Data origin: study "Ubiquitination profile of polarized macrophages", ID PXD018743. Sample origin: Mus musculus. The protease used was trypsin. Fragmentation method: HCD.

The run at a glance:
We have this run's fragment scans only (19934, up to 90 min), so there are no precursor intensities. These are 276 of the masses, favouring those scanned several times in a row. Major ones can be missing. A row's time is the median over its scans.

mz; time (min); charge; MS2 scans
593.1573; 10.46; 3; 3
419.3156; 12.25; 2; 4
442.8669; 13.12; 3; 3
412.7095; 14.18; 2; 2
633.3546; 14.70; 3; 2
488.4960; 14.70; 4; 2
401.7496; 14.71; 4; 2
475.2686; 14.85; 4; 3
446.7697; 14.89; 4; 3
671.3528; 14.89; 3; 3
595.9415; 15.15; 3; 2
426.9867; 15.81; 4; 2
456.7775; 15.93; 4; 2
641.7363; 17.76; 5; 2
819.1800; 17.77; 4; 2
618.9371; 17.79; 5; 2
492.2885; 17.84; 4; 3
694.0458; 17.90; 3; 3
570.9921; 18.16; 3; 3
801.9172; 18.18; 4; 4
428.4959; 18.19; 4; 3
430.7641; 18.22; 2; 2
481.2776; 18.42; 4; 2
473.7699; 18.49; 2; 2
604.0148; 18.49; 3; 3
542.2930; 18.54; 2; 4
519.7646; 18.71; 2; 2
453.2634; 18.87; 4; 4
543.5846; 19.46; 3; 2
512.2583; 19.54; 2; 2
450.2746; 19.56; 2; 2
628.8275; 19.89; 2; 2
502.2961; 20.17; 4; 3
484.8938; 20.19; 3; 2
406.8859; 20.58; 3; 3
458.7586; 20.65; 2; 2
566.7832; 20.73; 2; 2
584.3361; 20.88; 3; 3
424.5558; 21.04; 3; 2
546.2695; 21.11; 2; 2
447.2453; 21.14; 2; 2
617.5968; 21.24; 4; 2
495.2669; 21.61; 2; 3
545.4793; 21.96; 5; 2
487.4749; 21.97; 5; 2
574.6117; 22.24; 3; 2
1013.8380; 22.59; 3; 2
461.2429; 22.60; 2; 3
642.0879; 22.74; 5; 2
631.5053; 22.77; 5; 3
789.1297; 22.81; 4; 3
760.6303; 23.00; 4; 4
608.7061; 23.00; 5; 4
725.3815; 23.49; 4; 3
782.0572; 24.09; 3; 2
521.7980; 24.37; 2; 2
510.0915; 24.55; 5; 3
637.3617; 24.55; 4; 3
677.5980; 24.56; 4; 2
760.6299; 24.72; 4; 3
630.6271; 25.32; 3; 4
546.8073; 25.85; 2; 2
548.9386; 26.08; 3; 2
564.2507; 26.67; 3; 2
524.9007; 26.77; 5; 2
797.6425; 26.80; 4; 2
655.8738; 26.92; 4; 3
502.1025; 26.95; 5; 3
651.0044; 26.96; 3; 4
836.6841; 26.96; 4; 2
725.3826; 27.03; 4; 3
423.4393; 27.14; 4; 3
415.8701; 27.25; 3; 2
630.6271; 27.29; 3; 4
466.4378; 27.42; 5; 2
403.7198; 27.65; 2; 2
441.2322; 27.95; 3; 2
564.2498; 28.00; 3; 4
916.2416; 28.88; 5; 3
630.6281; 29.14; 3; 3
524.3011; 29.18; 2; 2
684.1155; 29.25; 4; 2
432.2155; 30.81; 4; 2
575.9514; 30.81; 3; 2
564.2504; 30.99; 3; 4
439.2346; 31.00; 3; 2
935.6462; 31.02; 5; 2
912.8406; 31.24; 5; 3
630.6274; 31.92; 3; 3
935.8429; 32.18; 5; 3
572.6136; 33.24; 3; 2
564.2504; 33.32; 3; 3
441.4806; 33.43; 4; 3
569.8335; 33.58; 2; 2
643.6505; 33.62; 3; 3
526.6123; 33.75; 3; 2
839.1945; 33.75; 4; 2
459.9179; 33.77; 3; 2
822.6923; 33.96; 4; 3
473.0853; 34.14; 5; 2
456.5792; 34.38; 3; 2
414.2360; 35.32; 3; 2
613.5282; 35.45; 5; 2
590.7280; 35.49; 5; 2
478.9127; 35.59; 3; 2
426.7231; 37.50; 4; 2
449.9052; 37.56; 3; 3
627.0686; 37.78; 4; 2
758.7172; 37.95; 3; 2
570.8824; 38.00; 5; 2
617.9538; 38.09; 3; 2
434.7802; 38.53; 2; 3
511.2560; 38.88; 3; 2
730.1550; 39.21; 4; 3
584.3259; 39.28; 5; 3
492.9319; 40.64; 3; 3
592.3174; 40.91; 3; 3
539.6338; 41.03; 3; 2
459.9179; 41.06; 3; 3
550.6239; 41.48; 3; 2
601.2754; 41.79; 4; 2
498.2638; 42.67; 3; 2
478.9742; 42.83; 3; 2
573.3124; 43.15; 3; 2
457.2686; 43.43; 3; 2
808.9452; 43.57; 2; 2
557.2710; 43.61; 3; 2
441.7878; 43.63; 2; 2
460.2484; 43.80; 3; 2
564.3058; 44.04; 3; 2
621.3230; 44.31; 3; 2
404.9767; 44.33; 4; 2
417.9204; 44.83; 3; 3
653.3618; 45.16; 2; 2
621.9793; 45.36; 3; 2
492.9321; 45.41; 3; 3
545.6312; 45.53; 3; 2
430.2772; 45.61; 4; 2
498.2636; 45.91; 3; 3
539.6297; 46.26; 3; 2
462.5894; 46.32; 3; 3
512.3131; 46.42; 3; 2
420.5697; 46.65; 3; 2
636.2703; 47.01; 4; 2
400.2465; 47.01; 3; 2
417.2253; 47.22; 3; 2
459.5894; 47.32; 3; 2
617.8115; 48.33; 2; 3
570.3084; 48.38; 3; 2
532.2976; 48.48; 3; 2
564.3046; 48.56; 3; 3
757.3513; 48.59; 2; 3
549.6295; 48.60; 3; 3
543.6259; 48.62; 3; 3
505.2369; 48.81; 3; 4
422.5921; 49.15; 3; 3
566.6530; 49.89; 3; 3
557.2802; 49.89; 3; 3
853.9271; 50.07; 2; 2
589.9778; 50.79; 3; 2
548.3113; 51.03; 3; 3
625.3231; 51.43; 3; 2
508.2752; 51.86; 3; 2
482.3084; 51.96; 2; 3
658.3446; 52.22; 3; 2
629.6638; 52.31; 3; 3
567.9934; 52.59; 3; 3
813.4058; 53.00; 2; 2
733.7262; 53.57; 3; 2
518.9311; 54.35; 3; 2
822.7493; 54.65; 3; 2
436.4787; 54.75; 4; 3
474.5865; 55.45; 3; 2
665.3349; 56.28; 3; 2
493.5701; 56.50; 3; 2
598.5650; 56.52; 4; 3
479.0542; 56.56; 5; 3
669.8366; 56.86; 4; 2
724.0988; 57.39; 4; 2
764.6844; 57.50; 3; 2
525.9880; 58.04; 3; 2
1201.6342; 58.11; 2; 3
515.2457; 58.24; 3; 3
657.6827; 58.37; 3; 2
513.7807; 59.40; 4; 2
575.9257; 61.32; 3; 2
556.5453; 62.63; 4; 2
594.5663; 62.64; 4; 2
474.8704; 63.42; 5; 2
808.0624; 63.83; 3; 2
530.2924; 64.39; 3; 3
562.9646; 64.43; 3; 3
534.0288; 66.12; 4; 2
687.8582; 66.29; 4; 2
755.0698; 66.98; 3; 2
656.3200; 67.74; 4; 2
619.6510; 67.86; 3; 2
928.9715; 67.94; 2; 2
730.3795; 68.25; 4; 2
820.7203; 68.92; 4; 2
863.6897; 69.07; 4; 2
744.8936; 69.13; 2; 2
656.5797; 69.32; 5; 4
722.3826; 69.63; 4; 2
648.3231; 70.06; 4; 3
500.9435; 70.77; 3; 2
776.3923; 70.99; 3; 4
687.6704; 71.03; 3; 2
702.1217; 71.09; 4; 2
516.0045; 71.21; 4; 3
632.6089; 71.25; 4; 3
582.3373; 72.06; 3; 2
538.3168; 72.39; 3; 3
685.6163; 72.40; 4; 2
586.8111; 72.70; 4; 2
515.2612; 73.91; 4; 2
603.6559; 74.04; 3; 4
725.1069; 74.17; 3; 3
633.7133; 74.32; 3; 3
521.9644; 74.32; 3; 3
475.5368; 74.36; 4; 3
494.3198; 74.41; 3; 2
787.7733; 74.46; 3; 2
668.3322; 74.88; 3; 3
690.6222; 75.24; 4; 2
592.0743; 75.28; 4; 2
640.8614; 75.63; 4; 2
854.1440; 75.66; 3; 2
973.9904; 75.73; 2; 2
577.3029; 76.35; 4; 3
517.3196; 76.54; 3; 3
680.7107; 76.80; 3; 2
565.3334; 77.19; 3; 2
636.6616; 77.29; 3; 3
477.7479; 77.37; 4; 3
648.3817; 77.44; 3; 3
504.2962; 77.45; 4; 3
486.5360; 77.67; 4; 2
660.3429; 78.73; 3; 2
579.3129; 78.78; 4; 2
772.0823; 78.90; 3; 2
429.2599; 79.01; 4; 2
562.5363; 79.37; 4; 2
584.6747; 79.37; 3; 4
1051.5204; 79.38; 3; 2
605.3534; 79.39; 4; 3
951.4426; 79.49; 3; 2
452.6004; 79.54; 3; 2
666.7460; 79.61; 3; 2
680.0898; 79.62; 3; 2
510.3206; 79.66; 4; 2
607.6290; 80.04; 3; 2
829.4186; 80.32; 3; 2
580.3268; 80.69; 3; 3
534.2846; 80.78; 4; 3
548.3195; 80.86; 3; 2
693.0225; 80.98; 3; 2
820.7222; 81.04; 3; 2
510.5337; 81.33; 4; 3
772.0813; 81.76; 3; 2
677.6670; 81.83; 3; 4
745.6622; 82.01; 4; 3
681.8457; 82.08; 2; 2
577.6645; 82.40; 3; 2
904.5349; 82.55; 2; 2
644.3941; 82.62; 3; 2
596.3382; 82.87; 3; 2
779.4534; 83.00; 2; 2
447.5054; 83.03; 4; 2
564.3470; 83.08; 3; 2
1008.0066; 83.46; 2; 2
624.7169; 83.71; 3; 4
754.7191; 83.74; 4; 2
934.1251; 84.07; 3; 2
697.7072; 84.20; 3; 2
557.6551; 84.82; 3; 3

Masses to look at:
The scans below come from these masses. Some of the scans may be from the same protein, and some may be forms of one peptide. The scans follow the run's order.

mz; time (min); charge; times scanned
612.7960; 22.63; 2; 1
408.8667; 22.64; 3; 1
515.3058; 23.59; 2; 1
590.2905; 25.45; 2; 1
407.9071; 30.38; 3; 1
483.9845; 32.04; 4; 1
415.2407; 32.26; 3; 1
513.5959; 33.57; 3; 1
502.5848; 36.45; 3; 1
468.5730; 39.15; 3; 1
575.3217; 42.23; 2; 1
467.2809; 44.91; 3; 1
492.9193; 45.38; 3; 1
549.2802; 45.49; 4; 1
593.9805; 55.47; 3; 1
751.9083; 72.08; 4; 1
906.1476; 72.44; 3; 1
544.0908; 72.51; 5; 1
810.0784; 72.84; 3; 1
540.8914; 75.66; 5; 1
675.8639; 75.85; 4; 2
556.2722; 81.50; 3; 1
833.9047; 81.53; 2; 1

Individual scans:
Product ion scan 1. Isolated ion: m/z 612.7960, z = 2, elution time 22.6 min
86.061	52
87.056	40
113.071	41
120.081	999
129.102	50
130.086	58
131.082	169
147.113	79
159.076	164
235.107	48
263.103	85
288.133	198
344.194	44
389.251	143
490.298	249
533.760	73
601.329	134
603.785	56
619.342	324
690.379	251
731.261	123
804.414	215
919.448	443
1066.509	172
Best match: GTFDNAETK[GG]K
Confidence: 99%
Competing matches: none
Protein: Cytoplasmic dynein 1 heavy chain 1 (Dync1h1, Q9JHU4)
Peak annotations:
immonium N 87.056
immonium F 120.081
y1-H2O 129.102
y1-NH3 130.086
a2 131.082
y1 147.113
b2 159.076
int FD-CO 235.107
int FD 263.103
b3-H2O 288.133
int TK[GG] 344.194
y2 389.251
y3 490.298
y8++ 533.760
y4-H2O 601.329
prec-H2O++ 603.785
y4 619.342
y5 690.379
y6 804.414
y7 919.448
y8 1066.509

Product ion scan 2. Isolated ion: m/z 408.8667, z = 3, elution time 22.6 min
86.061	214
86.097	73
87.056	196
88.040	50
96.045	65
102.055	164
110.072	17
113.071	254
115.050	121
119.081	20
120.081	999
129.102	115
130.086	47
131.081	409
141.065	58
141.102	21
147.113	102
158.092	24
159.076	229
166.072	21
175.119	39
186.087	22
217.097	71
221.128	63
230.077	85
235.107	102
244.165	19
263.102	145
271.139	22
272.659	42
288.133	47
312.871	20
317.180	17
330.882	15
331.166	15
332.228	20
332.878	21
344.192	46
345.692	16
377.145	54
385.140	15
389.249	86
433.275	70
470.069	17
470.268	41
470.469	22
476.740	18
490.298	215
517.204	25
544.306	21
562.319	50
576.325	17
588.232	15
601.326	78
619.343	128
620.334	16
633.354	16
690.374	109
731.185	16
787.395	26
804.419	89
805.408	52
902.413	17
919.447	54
Same neutral mass as scan 1, in a different charge state and at about the same time. The peaks in common include scan 1's b2, y1, y2, y3, y4, y5, y6 and y7.
Best match: GTFDNAETK[GG]K
Confidence: 99%
Competing matches: none
Protein: Cytoplasmic dynein 1 heavy chain 1 (Dync1h1, Q9JHU4)
Peak annotations:
immonium N 87.056
immonium D 88.040
immonium E 102.055
immonium F 120.081
y1-H2O 129.102
y1-NH3 130.086
a2 131.081
b2-H2O 141.065
y1 147.113
int NA-CO 158.092
b2 159.076
int NA 186.087
int DN 230.077
int FD-CO 235.107
int FD 263.102
b3-H2O 288.133
int TK[GG] 344.192
y5++ 345.692
int FDN 377.145
y2 389.249
y3 490.298
b5-H2O 517.204
y4-H2O 601.326
y4 619.343
y5 690.374
y6-NH3 787.395
y6 804.419
y7-NH3 902.413
y7 919.447

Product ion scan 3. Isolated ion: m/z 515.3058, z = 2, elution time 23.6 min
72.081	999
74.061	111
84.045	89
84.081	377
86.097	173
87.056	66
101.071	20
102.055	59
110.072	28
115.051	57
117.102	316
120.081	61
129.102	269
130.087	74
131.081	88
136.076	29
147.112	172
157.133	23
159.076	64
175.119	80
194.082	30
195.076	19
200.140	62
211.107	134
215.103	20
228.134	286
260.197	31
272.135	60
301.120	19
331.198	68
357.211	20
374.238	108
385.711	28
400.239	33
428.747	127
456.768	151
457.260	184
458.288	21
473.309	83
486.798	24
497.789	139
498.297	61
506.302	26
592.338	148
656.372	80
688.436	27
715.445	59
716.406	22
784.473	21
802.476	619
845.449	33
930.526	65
Best match: VQSK[GG]VNLK
Confidence: 99%
Competing matches: none
Protein: Cytoplasmic dynein 1 heavy chain 1 (Dync1h1, Q9JHU4)
Peak annotations:
immonium V 72.081
immonium Q-NH3 84.045
immonium K-NH3 84.081
immonium L/I 86.097
immonium N 87.056
immonium Q 101.071
y1-H2O 129.102
y1-NH3 130.087
y1 147.112
a2 200.140
b2-NH3 211.107
b2 228.134
y2 260.197
y3-NH3 357.211
y3 374.238
b6++ 385.711
y7-H2O++ 456.768
y7-NH3++ 457.260
y4 473.309
prec-H2O++ 506.302
b5 656.372
y5 715.445
y6-H2O 784.473
y6 802.476
y7 930.526

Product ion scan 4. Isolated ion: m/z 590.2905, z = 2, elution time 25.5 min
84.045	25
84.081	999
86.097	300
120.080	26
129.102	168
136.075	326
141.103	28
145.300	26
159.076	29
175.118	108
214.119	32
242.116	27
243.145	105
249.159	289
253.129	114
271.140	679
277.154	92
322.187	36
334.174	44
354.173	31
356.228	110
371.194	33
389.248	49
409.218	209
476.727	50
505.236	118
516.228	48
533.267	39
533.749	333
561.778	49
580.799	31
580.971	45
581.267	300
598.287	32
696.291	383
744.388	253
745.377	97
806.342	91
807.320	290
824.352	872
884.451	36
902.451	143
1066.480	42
Best match: LK[GG]QDGDSFR
Confidence: 99%
Competing matches: none
Protein: Cytoplasmic dynein 1 heavy chain 1 (Dync1h1, Q9JHU4)
Peak annotations:
immonium Q-NH3 84.045
immonium L/I 86.097
immonium F 120.080
y1 175.118
y2 322.187
b2 356.228
y3 409.218
y8++ 533.749
y5 581.267
y6 696.291
y7-H2O 806.342
y7-NH3 807.320
y7 824.352
y8 1066.480

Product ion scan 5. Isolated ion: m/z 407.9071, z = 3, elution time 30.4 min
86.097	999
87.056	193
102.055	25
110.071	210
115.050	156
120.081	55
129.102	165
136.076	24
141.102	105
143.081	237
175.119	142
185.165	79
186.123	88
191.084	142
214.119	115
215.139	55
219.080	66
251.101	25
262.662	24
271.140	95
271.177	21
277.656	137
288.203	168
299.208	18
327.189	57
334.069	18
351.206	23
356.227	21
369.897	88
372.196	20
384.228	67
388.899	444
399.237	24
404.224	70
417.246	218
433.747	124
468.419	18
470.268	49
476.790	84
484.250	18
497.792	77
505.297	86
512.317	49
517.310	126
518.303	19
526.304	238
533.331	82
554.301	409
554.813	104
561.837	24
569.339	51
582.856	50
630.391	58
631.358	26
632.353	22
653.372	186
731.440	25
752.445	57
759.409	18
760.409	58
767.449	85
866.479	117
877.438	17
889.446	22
Best match: IK[GG]NVVHELR
Confidence: 99%
Competing matches: none
Protein: Cytoplasmic dynein 1 heavy chain 1 (Dync1h1, Q9JHU4)
Peak annotations:
immonium L/I 86.097
immonium N 87.056
immonium E 102.055
immonium H 110.071
y1 175.119
int NV-CO 186.123
int NV 214.119
y2-NH3 271.177
y4++ 277.656
y2 288.203
y5++ 327.189
b2 356.227
y3-H2O 399.237
y3 417.246
y7++ 433.747
b3 470.268
y4 554.301
y8++ 554.813
b4 569.339
y5 653.372
y6 752.445
y7 866.479

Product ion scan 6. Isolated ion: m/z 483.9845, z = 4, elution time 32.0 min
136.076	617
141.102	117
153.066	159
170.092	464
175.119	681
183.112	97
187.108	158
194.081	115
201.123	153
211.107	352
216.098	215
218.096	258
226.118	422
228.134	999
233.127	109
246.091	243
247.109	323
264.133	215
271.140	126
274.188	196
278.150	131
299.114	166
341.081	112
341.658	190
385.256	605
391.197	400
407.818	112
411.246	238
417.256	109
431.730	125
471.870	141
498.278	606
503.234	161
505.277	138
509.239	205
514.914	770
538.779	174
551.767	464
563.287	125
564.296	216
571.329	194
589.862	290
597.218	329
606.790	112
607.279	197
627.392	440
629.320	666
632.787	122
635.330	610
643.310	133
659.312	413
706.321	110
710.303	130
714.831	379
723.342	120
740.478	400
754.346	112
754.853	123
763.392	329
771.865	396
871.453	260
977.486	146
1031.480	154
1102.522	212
Best match: VQYPQSQAC[Carbamidomethyl]K[GG]MSHVR
Confidence: 99%
Competing matches: none
Protein: Cytoplasmic dynein 1 heavy chain 1 (Dync1h1, Q9JHU4)
Peak annotations:
immonium Y 136.076
y1 175.119
b2-NH3 211.107
int QS 216.098
int PQ 226.118
b2 228.134
y2 274.188
b3 391.197
y3 411.246
y4 498.278
y12+++ 514.914
y8++ 551.767
y9-H2O++ 606.790
y9-NH3++ 607.279
y5 629.320
y10++ 659.312
y11-NH3++ 714.831
y11++ 723.342
y12++ 771.865
y6 871.453
y7 1031.480
y8 1102.522

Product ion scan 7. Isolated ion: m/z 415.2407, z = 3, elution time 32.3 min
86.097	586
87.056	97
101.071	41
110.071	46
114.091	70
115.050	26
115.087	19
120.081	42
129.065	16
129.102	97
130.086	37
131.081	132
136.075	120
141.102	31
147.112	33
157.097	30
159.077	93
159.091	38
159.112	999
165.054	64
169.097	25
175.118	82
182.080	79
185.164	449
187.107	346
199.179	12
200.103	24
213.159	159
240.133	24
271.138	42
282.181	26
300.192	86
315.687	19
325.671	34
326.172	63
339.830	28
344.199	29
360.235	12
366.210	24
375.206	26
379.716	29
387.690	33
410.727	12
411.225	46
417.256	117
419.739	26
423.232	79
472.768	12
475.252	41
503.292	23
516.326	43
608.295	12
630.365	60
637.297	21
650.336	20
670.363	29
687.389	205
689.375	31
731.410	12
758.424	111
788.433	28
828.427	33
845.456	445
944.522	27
Best match: SVLVSAGNVK[GG]R
Confidence: 99%
Competing matches: none
Protein: Cytoplasmic dynein 1 heavy chain 1 (Dync1h1, Q9JHU4)
Peak annotations:
immonium L/I 86.097
immonium N 87.056
int AG-CO 101.071
int AG 129.065
int SA-CO 131.081
int SA 159.077
a2 159.112
b2-H2O 169.097
y1 175.118
int VL-CO 185.164
b2 187.107
int VL 213.159
int GNV 271.138
b3-H2O 282.181
b3 300.192
y4++ 315.687
y5++ 344.199
y6++ 379.716
y2 417.256
y7++ 423.232
y8++ 472.768
y3 516.326
y4 630.365
y5-NH3 670.363
y5 687.389
y6 758.424
y7-NH3 828.427
y7 845.456
y8 944.522

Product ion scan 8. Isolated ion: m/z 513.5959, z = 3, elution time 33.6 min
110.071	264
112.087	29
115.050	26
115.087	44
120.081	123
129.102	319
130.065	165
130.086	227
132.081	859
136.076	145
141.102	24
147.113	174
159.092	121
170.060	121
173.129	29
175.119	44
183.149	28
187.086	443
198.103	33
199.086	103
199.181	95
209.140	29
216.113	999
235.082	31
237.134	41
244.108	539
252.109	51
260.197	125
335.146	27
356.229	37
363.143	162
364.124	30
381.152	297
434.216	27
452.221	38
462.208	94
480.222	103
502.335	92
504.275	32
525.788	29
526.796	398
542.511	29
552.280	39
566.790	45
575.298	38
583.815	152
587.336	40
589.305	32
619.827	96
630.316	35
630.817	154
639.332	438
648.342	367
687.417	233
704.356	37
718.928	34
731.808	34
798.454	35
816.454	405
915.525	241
Best match: GWENHVEGQK[GG]LK
Confidence: 99%
Competing matches: none
Protein: Cytoplasmic dynein 1 heavy chain 1 (Dync1h1, Q9JHU4)
Peak annotations:
immonium H 110.071
y1-H2O 129.102
y1-NH3 130.086
y1 147.113
immonium W 159.092
int HV-CO 209.140
a2 216.113
int HV 237.134
b2 244.108
int NH 252.109
y2 260.197
int K[GG]L 356.229
int ENH-H2O 363.143
int ENH 381.152
int ENHV 480.222
y3 502.335
y8++ 526.796
y9-NH3++ 575.298
y9++ 583.815
y10-H2O++ 639.332
y10++ 648.342
y5 687.417
y6-H2O 798.454
y6 816.454
y7 915.525

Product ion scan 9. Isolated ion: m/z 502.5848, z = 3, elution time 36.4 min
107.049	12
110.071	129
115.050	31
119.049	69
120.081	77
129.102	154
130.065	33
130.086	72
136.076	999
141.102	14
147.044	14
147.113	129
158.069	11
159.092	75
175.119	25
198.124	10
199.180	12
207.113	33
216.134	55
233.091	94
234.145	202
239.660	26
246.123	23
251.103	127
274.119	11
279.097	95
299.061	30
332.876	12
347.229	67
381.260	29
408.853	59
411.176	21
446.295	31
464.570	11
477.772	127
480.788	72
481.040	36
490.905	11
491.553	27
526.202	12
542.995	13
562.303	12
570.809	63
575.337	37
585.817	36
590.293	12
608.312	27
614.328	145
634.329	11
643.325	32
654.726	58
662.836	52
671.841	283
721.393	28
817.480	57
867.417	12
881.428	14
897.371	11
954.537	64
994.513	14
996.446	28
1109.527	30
Best match: YDSWHK[GG]EVLSK
Confidence: 99%
Competing matches: none
Protein: Cytoplasmic dynein 1 heavy chain 1 (Dync1h1, Q9JHU4)
Peak annotations:
immonium H 110.071
y1-H2O 129.102
y1-NH3 130.086
immonium Y 136.076
y1 147.113
immonium W 159.092
y2-H2O 216.134
y2 234.145
int SW-CO 246.123
a2 251.103
int SW 274.119
b2 279.097
y3 347.229
int SWH 411.176
y4 446.295
y7++ 477.772
int DSWH 526.202
y8-NH3++ 562.303
y8++ 570.809
y5 575.337
int HK[GG]EV 608.312
y9++ 614.328
y10-H2O++ 662.836
y10++ 671.841
y6 817.480
y7 954.537

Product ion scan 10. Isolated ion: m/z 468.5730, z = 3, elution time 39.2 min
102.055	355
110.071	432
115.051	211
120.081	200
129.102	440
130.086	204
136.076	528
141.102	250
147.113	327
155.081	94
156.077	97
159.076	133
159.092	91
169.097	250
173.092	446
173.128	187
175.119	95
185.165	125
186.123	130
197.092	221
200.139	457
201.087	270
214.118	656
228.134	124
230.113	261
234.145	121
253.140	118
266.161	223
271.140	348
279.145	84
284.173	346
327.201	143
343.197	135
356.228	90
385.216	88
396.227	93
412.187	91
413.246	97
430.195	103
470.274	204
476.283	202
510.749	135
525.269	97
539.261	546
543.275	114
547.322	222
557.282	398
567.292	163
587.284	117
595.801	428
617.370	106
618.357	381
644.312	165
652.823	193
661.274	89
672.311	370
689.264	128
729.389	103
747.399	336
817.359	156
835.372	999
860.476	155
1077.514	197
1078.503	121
Best match: VNLK[GG]YDSWHK
Confidence: 99%
Competing matches: none
Protein: Cytoplasmic dynein 1 heavy chain 1 (Dync1h1, Q9JHU4)
Peak annotations:
immonium H 110.071
y1-H2O 129.102
y1-NH3 130.086
immonium Y 136.076
y1 147.113
immonium W 159.092
a2 186.123
b2-NH3 197.092
int NL-CO 200.139
b2 214.118
int NL 228.134
y2-H2O 266.161
y4++ 279.145
y2 284.173
b3 327.201
int LK[GG] 356.228
int NLK[GG] 470.274
y7++ 539.261
y4 557.282
y8-NH3++ 587.284
y8++ 595.801
y9-NH3++ 644.312
y9++ 652.823
y5 672.311
y6-H2O 817.359
y6 835.372
y7 1077.514

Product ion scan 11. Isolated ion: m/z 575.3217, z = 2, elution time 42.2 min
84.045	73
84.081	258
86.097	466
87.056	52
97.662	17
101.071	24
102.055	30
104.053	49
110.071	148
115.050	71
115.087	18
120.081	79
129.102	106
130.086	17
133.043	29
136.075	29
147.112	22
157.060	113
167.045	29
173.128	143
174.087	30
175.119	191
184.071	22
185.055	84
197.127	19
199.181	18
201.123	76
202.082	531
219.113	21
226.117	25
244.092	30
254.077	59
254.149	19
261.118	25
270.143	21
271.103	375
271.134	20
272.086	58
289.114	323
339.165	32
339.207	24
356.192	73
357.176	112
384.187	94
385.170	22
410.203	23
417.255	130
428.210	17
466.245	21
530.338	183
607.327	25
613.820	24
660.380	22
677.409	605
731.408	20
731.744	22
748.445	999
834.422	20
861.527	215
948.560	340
Best match: SNSLAFIK[GG]R
Confidence: 99%
Competing matches: none
Protein: Cytoplasmic dynein 1 heavy chain 1 (Dync1h1, Q9JHU4)
Peak annotations:
immonium L/I 86.097
immonium N 87.056
immonium F 120.081
int SL-CO 173.128
a2 174.087
y1 175.119
b2-H2O 184.071
b2-NH3 185.055
int SL 201.123
b2 202.082
int AF 219.113
a3 261.118
b3-H2O 271.103
b3-NH3 272.086
b3 289.114
y4++ 339.207
b4-H2O 384.187
b4-NH3 385.170
y2 417.255
y3 530.338
y4-NH3 660.380
y4 677.409
y5 748.445
y6 861.527
y7 948.560

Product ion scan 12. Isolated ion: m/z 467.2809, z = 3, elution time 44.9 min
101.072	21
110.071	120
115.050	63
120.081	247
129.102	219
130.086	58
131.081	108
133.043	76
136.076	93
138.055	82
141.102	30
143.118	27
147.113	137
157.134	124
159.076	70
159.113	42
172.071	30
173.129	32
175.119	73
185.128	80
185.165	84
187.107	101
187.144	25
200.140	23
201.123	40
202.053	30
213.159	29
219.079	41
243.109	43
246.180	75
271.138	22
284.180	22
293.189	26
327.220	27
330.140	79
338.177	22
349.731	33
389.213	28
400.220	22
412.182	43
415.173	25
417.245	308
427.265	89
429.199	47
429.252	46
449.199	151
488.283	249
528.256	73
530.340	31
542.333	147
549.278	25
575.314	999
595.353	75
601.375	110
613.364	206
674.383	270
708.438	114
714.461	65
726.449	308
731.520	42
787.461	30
Best match: ALK[GG]SVLVSAGNVK
Confidence: 99%
Competing matches: none
Protein: Cytoplasmic dynein 1 heavy chain 1 (Dync1h1, Q9JHU4)
Peak annotations:
y1-H2O 129.102
y1-NH3 130.086
int SA-CO 131.081
y1 147.113
a2 157.134
int SA 159.076
int SV-CO 159.113
int GN 172.071
b2 185.128
int VL-CO 185.165
int SV 187.107
int VL 213.159
int AGN 243.109
y2 246.180
int GNV 271.138
int SAGN 330.140
y4-NH3 400.220
y4 417.245
b3 427.265
y5 488.283
y6 575.314
b5-H2O 595.353
b5 613.364
y7 674.383
b6-H2O 708.438
b6 726.449
y8 787.461

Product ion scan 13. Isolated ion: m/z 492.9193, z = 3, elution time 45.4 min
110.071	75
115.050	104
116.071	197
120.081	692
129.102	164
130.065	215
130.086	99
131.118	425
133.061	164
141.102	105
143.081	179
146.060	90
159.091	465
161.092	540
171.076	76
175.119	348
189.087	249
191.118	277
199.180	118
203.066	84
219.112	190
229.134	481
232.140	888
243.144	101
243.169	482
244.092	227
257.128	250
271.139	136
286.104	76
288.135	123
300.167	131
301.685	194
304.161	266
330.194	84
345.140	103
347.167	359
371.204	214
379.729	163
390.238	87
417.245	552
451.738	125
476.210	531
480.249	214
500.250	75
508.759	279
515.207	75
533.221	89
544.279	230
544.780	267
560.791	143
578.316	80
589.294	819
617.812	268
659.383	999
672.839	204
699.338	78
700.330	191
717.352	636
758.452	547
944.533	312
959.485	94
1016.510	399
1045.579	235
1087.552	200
Best match: TSDQTWVK[GG]LER
Confidence: 99%
Competing matches: none
Protein: Cytoplasmic dynein 1 heavy chain 1 (Dync1h1, Q9JHU4)
Peak annotations:
immonium W 159.091
a2 161.092
b2-H2O 171.076
y1 175.119
b2 189.087
b3-H2O 286.104
y2 304.161
y4++ 330.194
int DQT 345.140
y5++ 379.729
y3 417.245
b5-H2O 515.207
b5 533.221
y8-H2O++ 578.316
y4 659.383
y5 758.452
y6 944.533
y7 1045.579

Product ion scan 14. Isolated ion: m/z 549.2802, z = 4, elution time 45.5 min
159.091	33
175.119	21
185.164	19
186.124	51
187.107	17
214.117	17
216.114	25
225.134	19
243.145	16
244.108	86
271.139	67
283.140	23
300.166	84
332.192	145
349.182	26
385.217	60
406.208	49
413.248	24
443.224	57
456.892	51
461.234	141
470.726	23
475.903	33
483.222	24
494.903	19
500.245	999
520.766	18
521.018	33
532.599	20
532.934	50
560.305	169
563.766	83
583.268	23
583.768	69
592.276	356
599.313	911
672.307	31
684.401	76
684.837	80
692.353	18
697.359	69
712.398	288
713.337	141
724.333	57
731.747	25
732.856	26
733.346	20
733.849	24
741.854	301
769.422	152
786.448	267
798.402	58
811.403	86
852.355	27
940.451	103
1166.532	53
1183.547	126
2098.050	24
Best match: RVEDVLGK[GG]GWENHVEGQK
Confidence: 99%
Competing matches: none
Protein: Cytoplasmic dynein 1 heavy chain 1 (Dync1h1, Q9JHU4)
Peak annotations:
immonium W 159.091
int GW-CO 216.114
int GW 244.108
y7+++ 271.139
int GK[GG] 300.166
y3 332.192
y6++ 349.182
b3 385.217
y7++ 406.208
int LGK[GG] 413.248
y4-H2O 443.224
y4 461.234
y8++ 470.726
y11+++ 475.903
b4-NH3 483.222
y12+++ 494.903
b4 500.245
y13+++ 532.599
y5 560.305
y9++ 563.766
y10-H2O++ 583.268
y10-NH3++ 583.768
y10++ 592.276
b5 599.313
a6 684.401
b11++ 692.353
y6 697.359
b6 712.398
y11++ 713.337
y12-H2O++ 732.856
y12-NH3++ 733.346
y12-NH3++ iso1 733.849
y12++ 741.854
b7 769.422
y13++ 798.402
y7 811.403
y8 940.451
y10-NH3 1166.532
y10 1183.547

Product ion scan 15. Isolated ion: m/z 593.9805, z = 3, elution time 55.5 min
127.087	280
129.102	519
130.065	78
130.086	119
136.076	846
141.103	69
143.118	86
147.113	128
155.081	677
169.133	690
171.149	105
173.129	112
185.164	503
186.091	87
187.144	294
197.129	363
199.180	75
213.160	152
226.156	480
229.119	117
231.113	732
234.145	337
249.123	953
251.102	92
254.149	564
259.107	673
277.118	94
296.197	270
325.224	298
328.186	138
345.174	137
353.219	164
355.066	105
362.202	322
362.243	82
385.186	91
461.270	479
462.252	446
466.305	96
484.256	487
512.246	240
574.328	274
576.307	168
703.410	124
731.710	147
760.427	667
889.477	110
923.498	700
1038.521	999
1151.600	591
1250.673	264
Best match: EFGPVVIDYGK[GG]VQSK
Confidence: 99%
Competing matches: none
Protein: Cytoplasmic dynein 1 heavy chain 1 (Dync1h1, Q9JHU4)
Peak annotations:
int GP-CO 127.087
y1-H2O 129.102
y1-NH3 130.086
immonium Y 136.076
y1 147.113
int GP 155.081
int PV-CO 169.133
int VI-CO 185.164
int PV 197.129
int VI 213.160
int ID 229.119
y2 234.145
a2 249.123
int GPV 254.149
b2-H2O 259.107
b2 277.118
int PVV 296.197
int VID 328.186
y3-NH3 345.174
int GPVV 353.219
y3 362.202
y4 461.270
y7++ 462.252
b5-H2O 512.246
y9++ 576.307
y5 703.410
y6 760.427
y7 923.498
y8 1038.521
y9 1151.600
y10 1250.673

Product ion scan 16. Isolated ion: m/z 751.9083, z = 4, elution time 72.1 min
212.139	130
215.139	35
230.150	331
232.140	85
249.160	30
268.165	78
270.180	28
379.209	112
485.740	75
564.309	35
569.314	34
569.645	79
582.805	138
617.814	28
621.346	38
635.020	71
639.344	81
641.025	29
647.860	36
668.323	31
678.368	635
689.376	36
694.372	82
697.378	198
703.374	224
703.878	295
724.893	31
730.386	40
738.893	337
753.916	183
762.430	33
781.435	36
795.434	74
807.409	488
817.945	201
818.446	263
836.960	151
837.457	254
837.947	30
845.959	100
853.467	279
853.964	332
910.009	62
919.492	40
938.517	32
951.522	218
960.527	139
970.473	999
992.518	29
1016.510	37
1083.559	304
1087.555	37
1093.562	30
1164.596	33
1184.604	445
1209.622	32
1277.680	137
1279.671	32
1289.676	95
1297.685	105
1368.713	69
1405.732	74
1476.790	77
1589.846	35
Best match: TKPVTGNLRPEEALQALTIYEGK[GG]FGR selected as M+2
Confidence: 99%
Competing matches: none
Protein: Cytoplasmic dynein 1 heavy chain 1 (Dync1h1, Q9JHU4)
Peak annotations:
b2-H2O 212.139
int LT 215.139
b2 230.150
y2 232.140
y3 379.209
y7++ 485.740
b16+++ 569.314
b16+++ iso1 569.645
y4 621.346
int PEEALQ 668.323
y5 678.368
b13++ 697.378
b14++ 753.916
y6 807.409
b15++ 817.945
b15++ iso1 818.446
b16++ 853.467
b16++ iso1 853.964
b17++ 910.009
b18-H2O++ 951.522
b18++ 960.527
y7 970.473
y8 1083.559
y9 1184.604
y10-H2O 1279.671
y10 1297.685
y11 1368.713
b25-H2O++ 1405.732

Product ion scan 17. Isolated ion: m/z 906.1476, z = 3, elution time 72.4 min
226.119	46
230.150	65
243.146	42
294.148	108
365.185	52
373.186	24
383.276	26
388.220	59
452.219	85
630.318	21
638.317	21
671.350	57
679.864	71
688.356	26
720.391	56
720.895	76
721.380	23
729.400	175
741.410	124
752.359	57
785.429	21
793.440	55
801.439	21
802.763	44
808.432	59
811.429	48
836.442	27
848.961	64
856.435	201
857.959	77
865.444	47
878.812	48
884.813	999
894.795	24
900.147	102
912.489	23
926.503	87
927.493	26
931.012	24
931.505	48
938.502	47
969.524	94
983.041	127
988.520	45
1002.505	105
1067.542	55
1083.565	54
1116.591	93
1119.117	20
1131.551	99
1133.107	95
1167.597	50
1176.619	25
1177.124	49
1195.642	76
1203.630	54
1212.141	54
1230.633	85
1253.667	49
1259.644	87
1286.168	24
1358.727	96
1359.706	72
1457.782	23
Best match: LIRGWDDLFNKVKEHINSVSAM[Oxidation]K
Confidence: 99%
Competing matches: none
Protein: Cytoplasmic dynein 1 heavy chain 1 (Dync1h1, Q9JHU4)
Peak annotations:
y2-CH4SO 230.150
int NK 243.146
y2 294.148
y3 365.185
b3 383.276
y4-CH4SO 388.220
y4 452.219
y11++ 630.318
y6 638.317
b11-NH3++ 671.350
b11++ 679.864
b12-H2O++ 720.391
b12-NH3++ 720.895
b12++ 729.400
b6 741.410
y7 752.359
b13++ 793.440
b14-H2O++ 848.961
b7 856.435
b14++ 857.959
y8 865.444
prec-CH4SO+++ 884.813
prec-H2O+++ 900.147
b15++ 926.503
y16++ 931.012
y16++ iso1 931.505
y9-CH4SO 938.502
b8 969.524
b16++ 983.041
y17++ 988.520
y9 1002.505
b18++ 1083.565
b9 1116.591
y10 1131.551
b19++ 1133.107
y20++ 1167.597
b20++ 1176.619
b20++ iso1 1177.124
y11-CH4SO 1195.642
b21-NH3++ 1203.630
b21++ 1212.141
b10 1230.633
y11 1259.644
b11 1358.727
b12 1457.782

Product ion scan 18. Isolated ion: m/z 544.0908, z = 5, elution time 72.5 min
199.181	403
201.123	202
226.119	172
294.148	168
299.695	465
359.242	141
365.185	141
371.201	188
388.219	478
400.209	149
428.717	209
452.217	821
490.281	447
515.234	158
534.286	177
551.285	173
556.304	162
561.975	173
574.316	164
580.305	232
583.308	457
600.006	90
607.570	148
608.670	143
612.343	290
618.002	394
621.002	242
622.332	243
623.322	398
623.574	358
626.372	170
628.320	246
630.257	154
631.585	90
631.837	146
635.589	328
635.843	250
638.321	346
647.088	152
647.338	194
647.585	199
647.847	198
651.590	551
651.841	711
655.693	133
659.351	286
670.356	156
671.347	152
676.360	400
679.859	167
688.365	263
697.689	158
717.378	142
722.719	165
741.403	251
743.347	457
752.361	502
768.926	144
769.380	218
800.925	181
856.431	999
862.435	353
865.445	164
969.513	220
Same neutral mass as scan 17, in a different charge state and at about the same time. The peaks in common include that scan's b8, b11++, y2, y3, y4, y6, y7 and y8.
Best match: LIRGWDDLFNKVKEHINSVSAM[Oxidation]K
Confidence: 99%
Competing matches: none
Protein: Cytoplasmic dynein 1 heavy chain 1 (Dync1h1, Q9JHU4)
Peak annotations:
a2 199.181
y2 294.148
y3 365.185
b6++ 371.201
y4-CH4SO 388.219
int RGW 400.209
b7++ 428.717
y4 452.217
int RGWD 515.234
y14+++ 534.286
y5 551.285
y6-CH4SO 574.316
y15+++ 583.308
b15+++ 618.002
y16+++ 621.002
b5 626.372
y6 638.321
b16+++ 655.693
y17+++ 659.351
b11-NH3++ 671.347
b11++ 679.859
y7-CH4SO 688.365
y18+++ 697.689
b18+++ 722.719
b6 741.403
y7 752.361
y14-CH4SO++ 768.926
y14++ 800.925
b7 856.431
y8 865.445
b8 969.513

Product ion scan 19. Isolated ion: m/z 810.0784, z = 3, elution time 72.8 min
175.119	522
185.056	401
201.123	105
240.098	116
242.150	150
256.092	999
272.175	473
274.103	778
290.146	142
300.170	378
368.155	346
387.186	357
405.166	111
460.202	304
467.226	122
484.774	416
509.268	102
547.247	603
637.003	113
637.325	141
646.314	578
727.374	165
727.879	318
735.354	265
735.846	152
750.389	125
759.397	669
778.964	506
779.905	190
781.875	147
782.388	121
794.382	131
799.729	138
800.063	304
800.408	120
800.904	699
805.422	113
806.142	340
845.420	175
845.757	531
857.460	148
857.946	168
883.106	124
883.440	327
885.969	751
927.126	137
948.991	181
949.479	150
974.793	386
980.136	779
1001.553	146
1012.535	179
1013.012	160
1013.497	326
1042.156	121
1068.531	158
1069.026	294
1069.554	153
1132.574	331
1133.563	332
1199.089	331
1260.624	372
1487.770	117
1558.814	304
Best match: DSAIQQQVANLQMK[GG]IVQEDR
Confidence: 99%
Competing matches: none
Protein: Cytoplasmic dynein 1 heavy chain 1 (Dync1h1, Q9JHU4)
Peak annotations:
y1 175.119
b2-H2O 185.056
b3-H2O 256.092
b3 274.103
y2 290.146
b4 387.186
y4 547.247
y5 646.314
y6 759.397
y12++ 779.905
b15-NH3++ 883.440
y15-NH3++ 948.991
y16-NH3++ 1013.012
y17-NH3++ 1069.554
y8 1132.574
y9 1260.624
y11 1487.770
y12 1558.814

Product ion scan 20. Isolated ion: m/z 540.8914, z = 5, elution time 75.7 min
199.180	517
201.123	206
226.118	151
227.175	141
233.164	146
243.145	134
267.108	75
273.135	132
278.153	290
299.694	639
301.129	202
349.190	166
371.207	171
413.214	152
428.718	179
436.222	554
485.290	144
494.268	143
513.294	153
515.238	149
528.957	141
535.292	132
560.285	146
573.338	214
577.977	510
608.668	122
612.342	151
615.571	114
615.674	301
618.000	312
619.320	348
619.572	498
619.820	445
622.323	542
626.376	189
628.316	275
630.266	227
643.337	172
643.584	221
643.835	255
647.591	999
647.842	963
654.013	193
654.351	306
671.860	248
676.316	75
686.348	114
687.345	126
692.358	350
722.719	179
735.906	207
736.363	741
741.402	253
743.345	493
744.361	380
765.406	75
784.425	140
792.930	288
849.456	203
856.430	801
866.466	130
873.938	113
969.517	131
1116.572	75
Compared with scan 18, this peptide measures about 16.00 Da lighter. Recurring here: scan 18's b5, b6, b6++, b7, b7++, b8, b15+++ and b18+++. Shifted by that mass: that scan's y2 to 278.153, y3 to 349.190, y4 to 436.222, y5 to 535.292, y6 to 622.323.
Best match: LIRGWDDLFNKVKEHINSVSAMK
Confidence: 99%
Competing matches: none
Protein: Cytoplasmic dynein 1 heavy chain 1 (Dync1h1, Q9JHU4)
Peak annotations:
a2 199.180
b2 227.175
int NK 243.145
int EH 267.108
y2 278.153
y3 349.190
b6++ 371.207
b7++ 428.718
y4 436.222
int VKEH 494.268
int IRGW 513.294
int RGWD 515.238
y14+++ 528.957
y5 535.292
y15+++ 577.977
y16+++ 615.674
b15+++ 618.000
y6 622.323
b5 626.376
y17+++ 654.013
y17+++ iso1 654.351
y12++ 671.860
y18+++ 692.358
b18+++ 722.719
y13++ 735.906
y7 736.363
b6 741.402
y14-NH3++ 784.425
y14++ 792.930
y8 849.456
b7 856.430
y15++ 866.466
b8 969.517
b9 1116.572

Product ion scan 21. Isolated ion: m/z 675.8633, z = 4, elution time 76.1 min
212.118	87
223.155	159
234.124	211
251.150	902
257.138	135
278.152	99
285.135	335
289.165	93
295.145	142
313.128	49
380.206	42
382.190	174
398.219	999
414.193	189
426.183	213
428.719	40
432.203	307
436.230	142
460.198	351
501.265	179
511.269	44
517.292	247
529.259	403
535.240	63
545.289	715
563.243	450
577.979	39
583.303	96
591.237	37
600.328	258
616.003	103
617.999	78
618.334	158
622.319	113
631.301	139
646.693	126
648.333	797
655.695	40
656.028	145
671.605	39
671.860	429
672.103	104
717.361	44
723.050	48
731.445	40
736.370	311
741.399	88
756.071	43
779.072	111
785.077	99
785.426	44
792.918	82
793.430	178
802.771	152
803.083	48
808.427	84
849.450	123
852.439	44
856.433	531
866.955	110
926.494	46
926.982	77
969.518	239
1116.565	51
Same neutral mass as scan 20, in a different charge state and at about the same time. Shared peaks include scan 20's y2, y4, y6, y7, y8, y12++, y14++ and y15+++.
Best match: LIRGWDDLFNKVKEHINSVSAMK
Confidence: 90%
Competing matches: none
Protein: Cytoplasmic dynein 1 heavy chain 1 (Dync1h1, Q9JHU4)
Peak annotations:
y2 278.152
b7++ 428.719
y4 436.230
y15+++ 577.979
b15+++ 617.999
b15+++ iso1 618.334
y6 622.319
b16+++ 655.695
prec-NH3++++ 671.605
y12++ 671.860
y7 736.370
b6 741.399
y14++ 792.918
b21+++ 808.427
y8 849.450
b7 856.433
b15++ 926.494
b8 969.518
b9 1116.565

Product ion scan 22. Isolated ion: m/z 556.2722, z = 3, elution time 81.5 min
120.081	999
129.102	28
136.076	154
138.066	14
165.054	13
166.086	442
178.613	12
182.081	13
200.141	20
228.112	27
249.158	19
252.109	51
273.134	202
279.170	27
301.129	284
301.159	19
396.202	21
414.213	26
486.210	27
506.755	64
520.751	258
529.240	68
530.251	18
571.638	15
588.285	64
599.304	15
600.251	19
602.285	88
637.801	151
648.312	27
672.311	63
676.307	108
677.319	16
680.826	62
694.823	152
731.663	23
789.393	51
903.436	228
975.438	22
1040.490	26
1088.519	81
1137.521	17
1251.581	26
Best match: HYLDFINHYANLF
Confidence: 99%
Competing matches: none
Protein: Cytoplasmic dynein 1 heavy chain 1 (Dync1h1, Q9JHU4)
Peak annotations:
immonium F 120.081
immonium Y 136.076
y1 166.086
int NH 252.109
a2 273.134
y2 279.170
b2 301.129
b3-H2O 396.202
b3 414.213
int NHYA 486.210
b8++ 520.751
b4 529.240
b9++ 602.285
b10++ 637.801
a5 648.312
b5 676.307
b11++ 694.823
b6 789.393
b7 903.436
b8 1040.490

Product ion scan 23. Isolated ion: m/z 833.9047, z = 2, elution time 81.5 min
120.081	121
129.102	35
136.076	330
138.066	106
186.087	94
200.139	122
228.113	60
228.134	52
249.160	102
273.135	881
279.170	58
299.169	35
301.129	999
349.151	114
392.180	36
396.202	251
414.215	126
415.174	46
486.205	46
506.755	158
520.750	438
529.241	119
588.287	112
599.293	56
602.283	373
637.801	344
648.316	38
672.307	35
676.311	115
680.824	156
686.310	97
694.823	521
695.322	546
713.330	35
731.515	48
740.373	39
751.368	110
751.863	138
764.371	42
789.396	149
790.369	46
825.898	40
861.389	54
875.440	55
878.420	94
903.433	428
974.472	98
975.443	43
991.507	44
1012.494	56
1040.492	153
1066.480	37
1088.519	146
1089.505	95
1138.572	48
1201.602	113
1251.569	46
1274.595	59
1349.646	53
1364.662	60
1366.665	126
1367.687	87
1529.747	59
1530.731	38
The same neutral mass as scan 22, in a different charge state and at about the same time. Recurring here: scan 22's b6, b7, b8, b8++, b9++, b10++, b11++ and y2.
Best match: HYLDFINHYANLF
Confidence: 99%
Competing matches: none
Protein: Cytoplasmic dynein 1 heavy chain 1 (Dync1h1, Q9JHU4)
Peak annotations:
immonium F 120.081
immonium Y 136.076
int AN 186.087
int IN-CO 200.139
int IN 228.134
a2 273.135
y2 279.170
int ANL 299.169
b2 301.129
int YAN 349.151
int YLD 392.180
b3-H2O 396.202
b3 414.215
int NHY 415.174
b8++ 520.750
b4 529.241
b9++ 602.283
b10++ 637.801
a5 648.316
b5 676.311
b11-NH3++ 686.310
b11++ 694.823
b11++ iso1 695.322
b12++ 751.368
b12++ iso1 751.863
y6 764.371
b6 789.396
y7-NH3 861.389
a7 875.440
y7 878.420
b7 903.433
y8-NH3 974.472
y8 991.507
a8 1012.494
b8 1040.492
y9 1138.572
b10 1274.595
y11-NH3 1349.646
y11 1366.665
y12 1529.747

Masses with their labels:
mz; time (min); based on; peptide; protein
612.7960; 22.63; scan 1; GTFDNAETK[GG]K; Dync1h1
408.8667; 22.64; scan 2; GTFDNAETK[GG]K; Dync1h1
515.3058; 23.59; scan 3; VQSK[GG]VNLK; Dync1h1
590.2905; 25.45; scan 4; LK[GG]QDGDSFR; Dync1h1
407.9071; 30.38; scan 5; IK[GG]NVVHELR; Dync1h1
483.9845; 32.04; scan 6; VQYPQSQAC[Carbamidomethyl]K[GG]MSHVR; Dync1h1
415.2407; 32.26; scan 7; SVLVSAGNVK[GG]R; Dync1h1
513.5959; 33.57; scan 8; GWENHVEGQK[GG]LK; Dync1h1
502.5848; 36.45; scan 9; YDSWHK[GG]EVLSK; Dync1h1
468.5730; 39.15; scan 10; VNLK[GG]YDSWHK; Dync1h1
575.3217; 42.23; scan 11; SNSLAFIK[GG]R; Dync1h1
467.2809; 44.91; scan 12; ALK[GG]SVLVSAGNVK; Dync1h1
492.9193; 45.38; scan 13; TSDQTWVK[GG]LER; Dync1h1
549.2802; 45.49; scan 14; RVEDVLGK[GG]GWENHVEGQK; Dync1h1
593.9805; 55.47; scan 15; EFGPVVIDYGK[GG]VQSK; Dync1h1
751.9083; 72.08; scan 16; TKPVTGNLRPEEALQALTIYEGK[GG]FGR selected as M+2; Dync1h1
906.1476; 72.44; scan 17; LIRGWDDLFNKVKEHINSVSAM[Oxidation]K; Dync1h1
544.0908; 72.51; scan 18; LIRGWDDLFNKVKEHINSVSAM[Oxidation]K; Dync1h1
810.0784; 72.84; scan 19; DSAIQQQVANLQMK[GG]IVQEDR; Dync1h1
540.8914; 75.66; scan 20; LIRGWDDLFNKVKEHINSVSAMK; Dync1h1
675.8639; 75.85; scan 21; LIRGWDDLFNKVKEHINSVSAMK; Dync1h1
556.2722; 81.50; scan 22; HYLDFINHYANLF; Dync1h1
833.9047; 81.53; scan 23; HYLDFINHYANLF; Dync1h1

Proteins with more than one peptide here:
- Scans 1, 2, 3, 4, 5, 6, 7, 8, 9, 10, 11, 12, 13, 14, 15, 16, 17, 18, 19, 20, 21, 22 and 23: 18 peptides of Cytoplasmic dynein 1 heavy chain 1 (Dync1h1, Q9JHU4). These scans cover residues 111-119, 623-637, 662-688, 953-961, 1089-1128, 1227-1246, 1262-1287, 1484-1506, 2090-2103, 2693-2703 and 3173-3185 of its 4644 residues.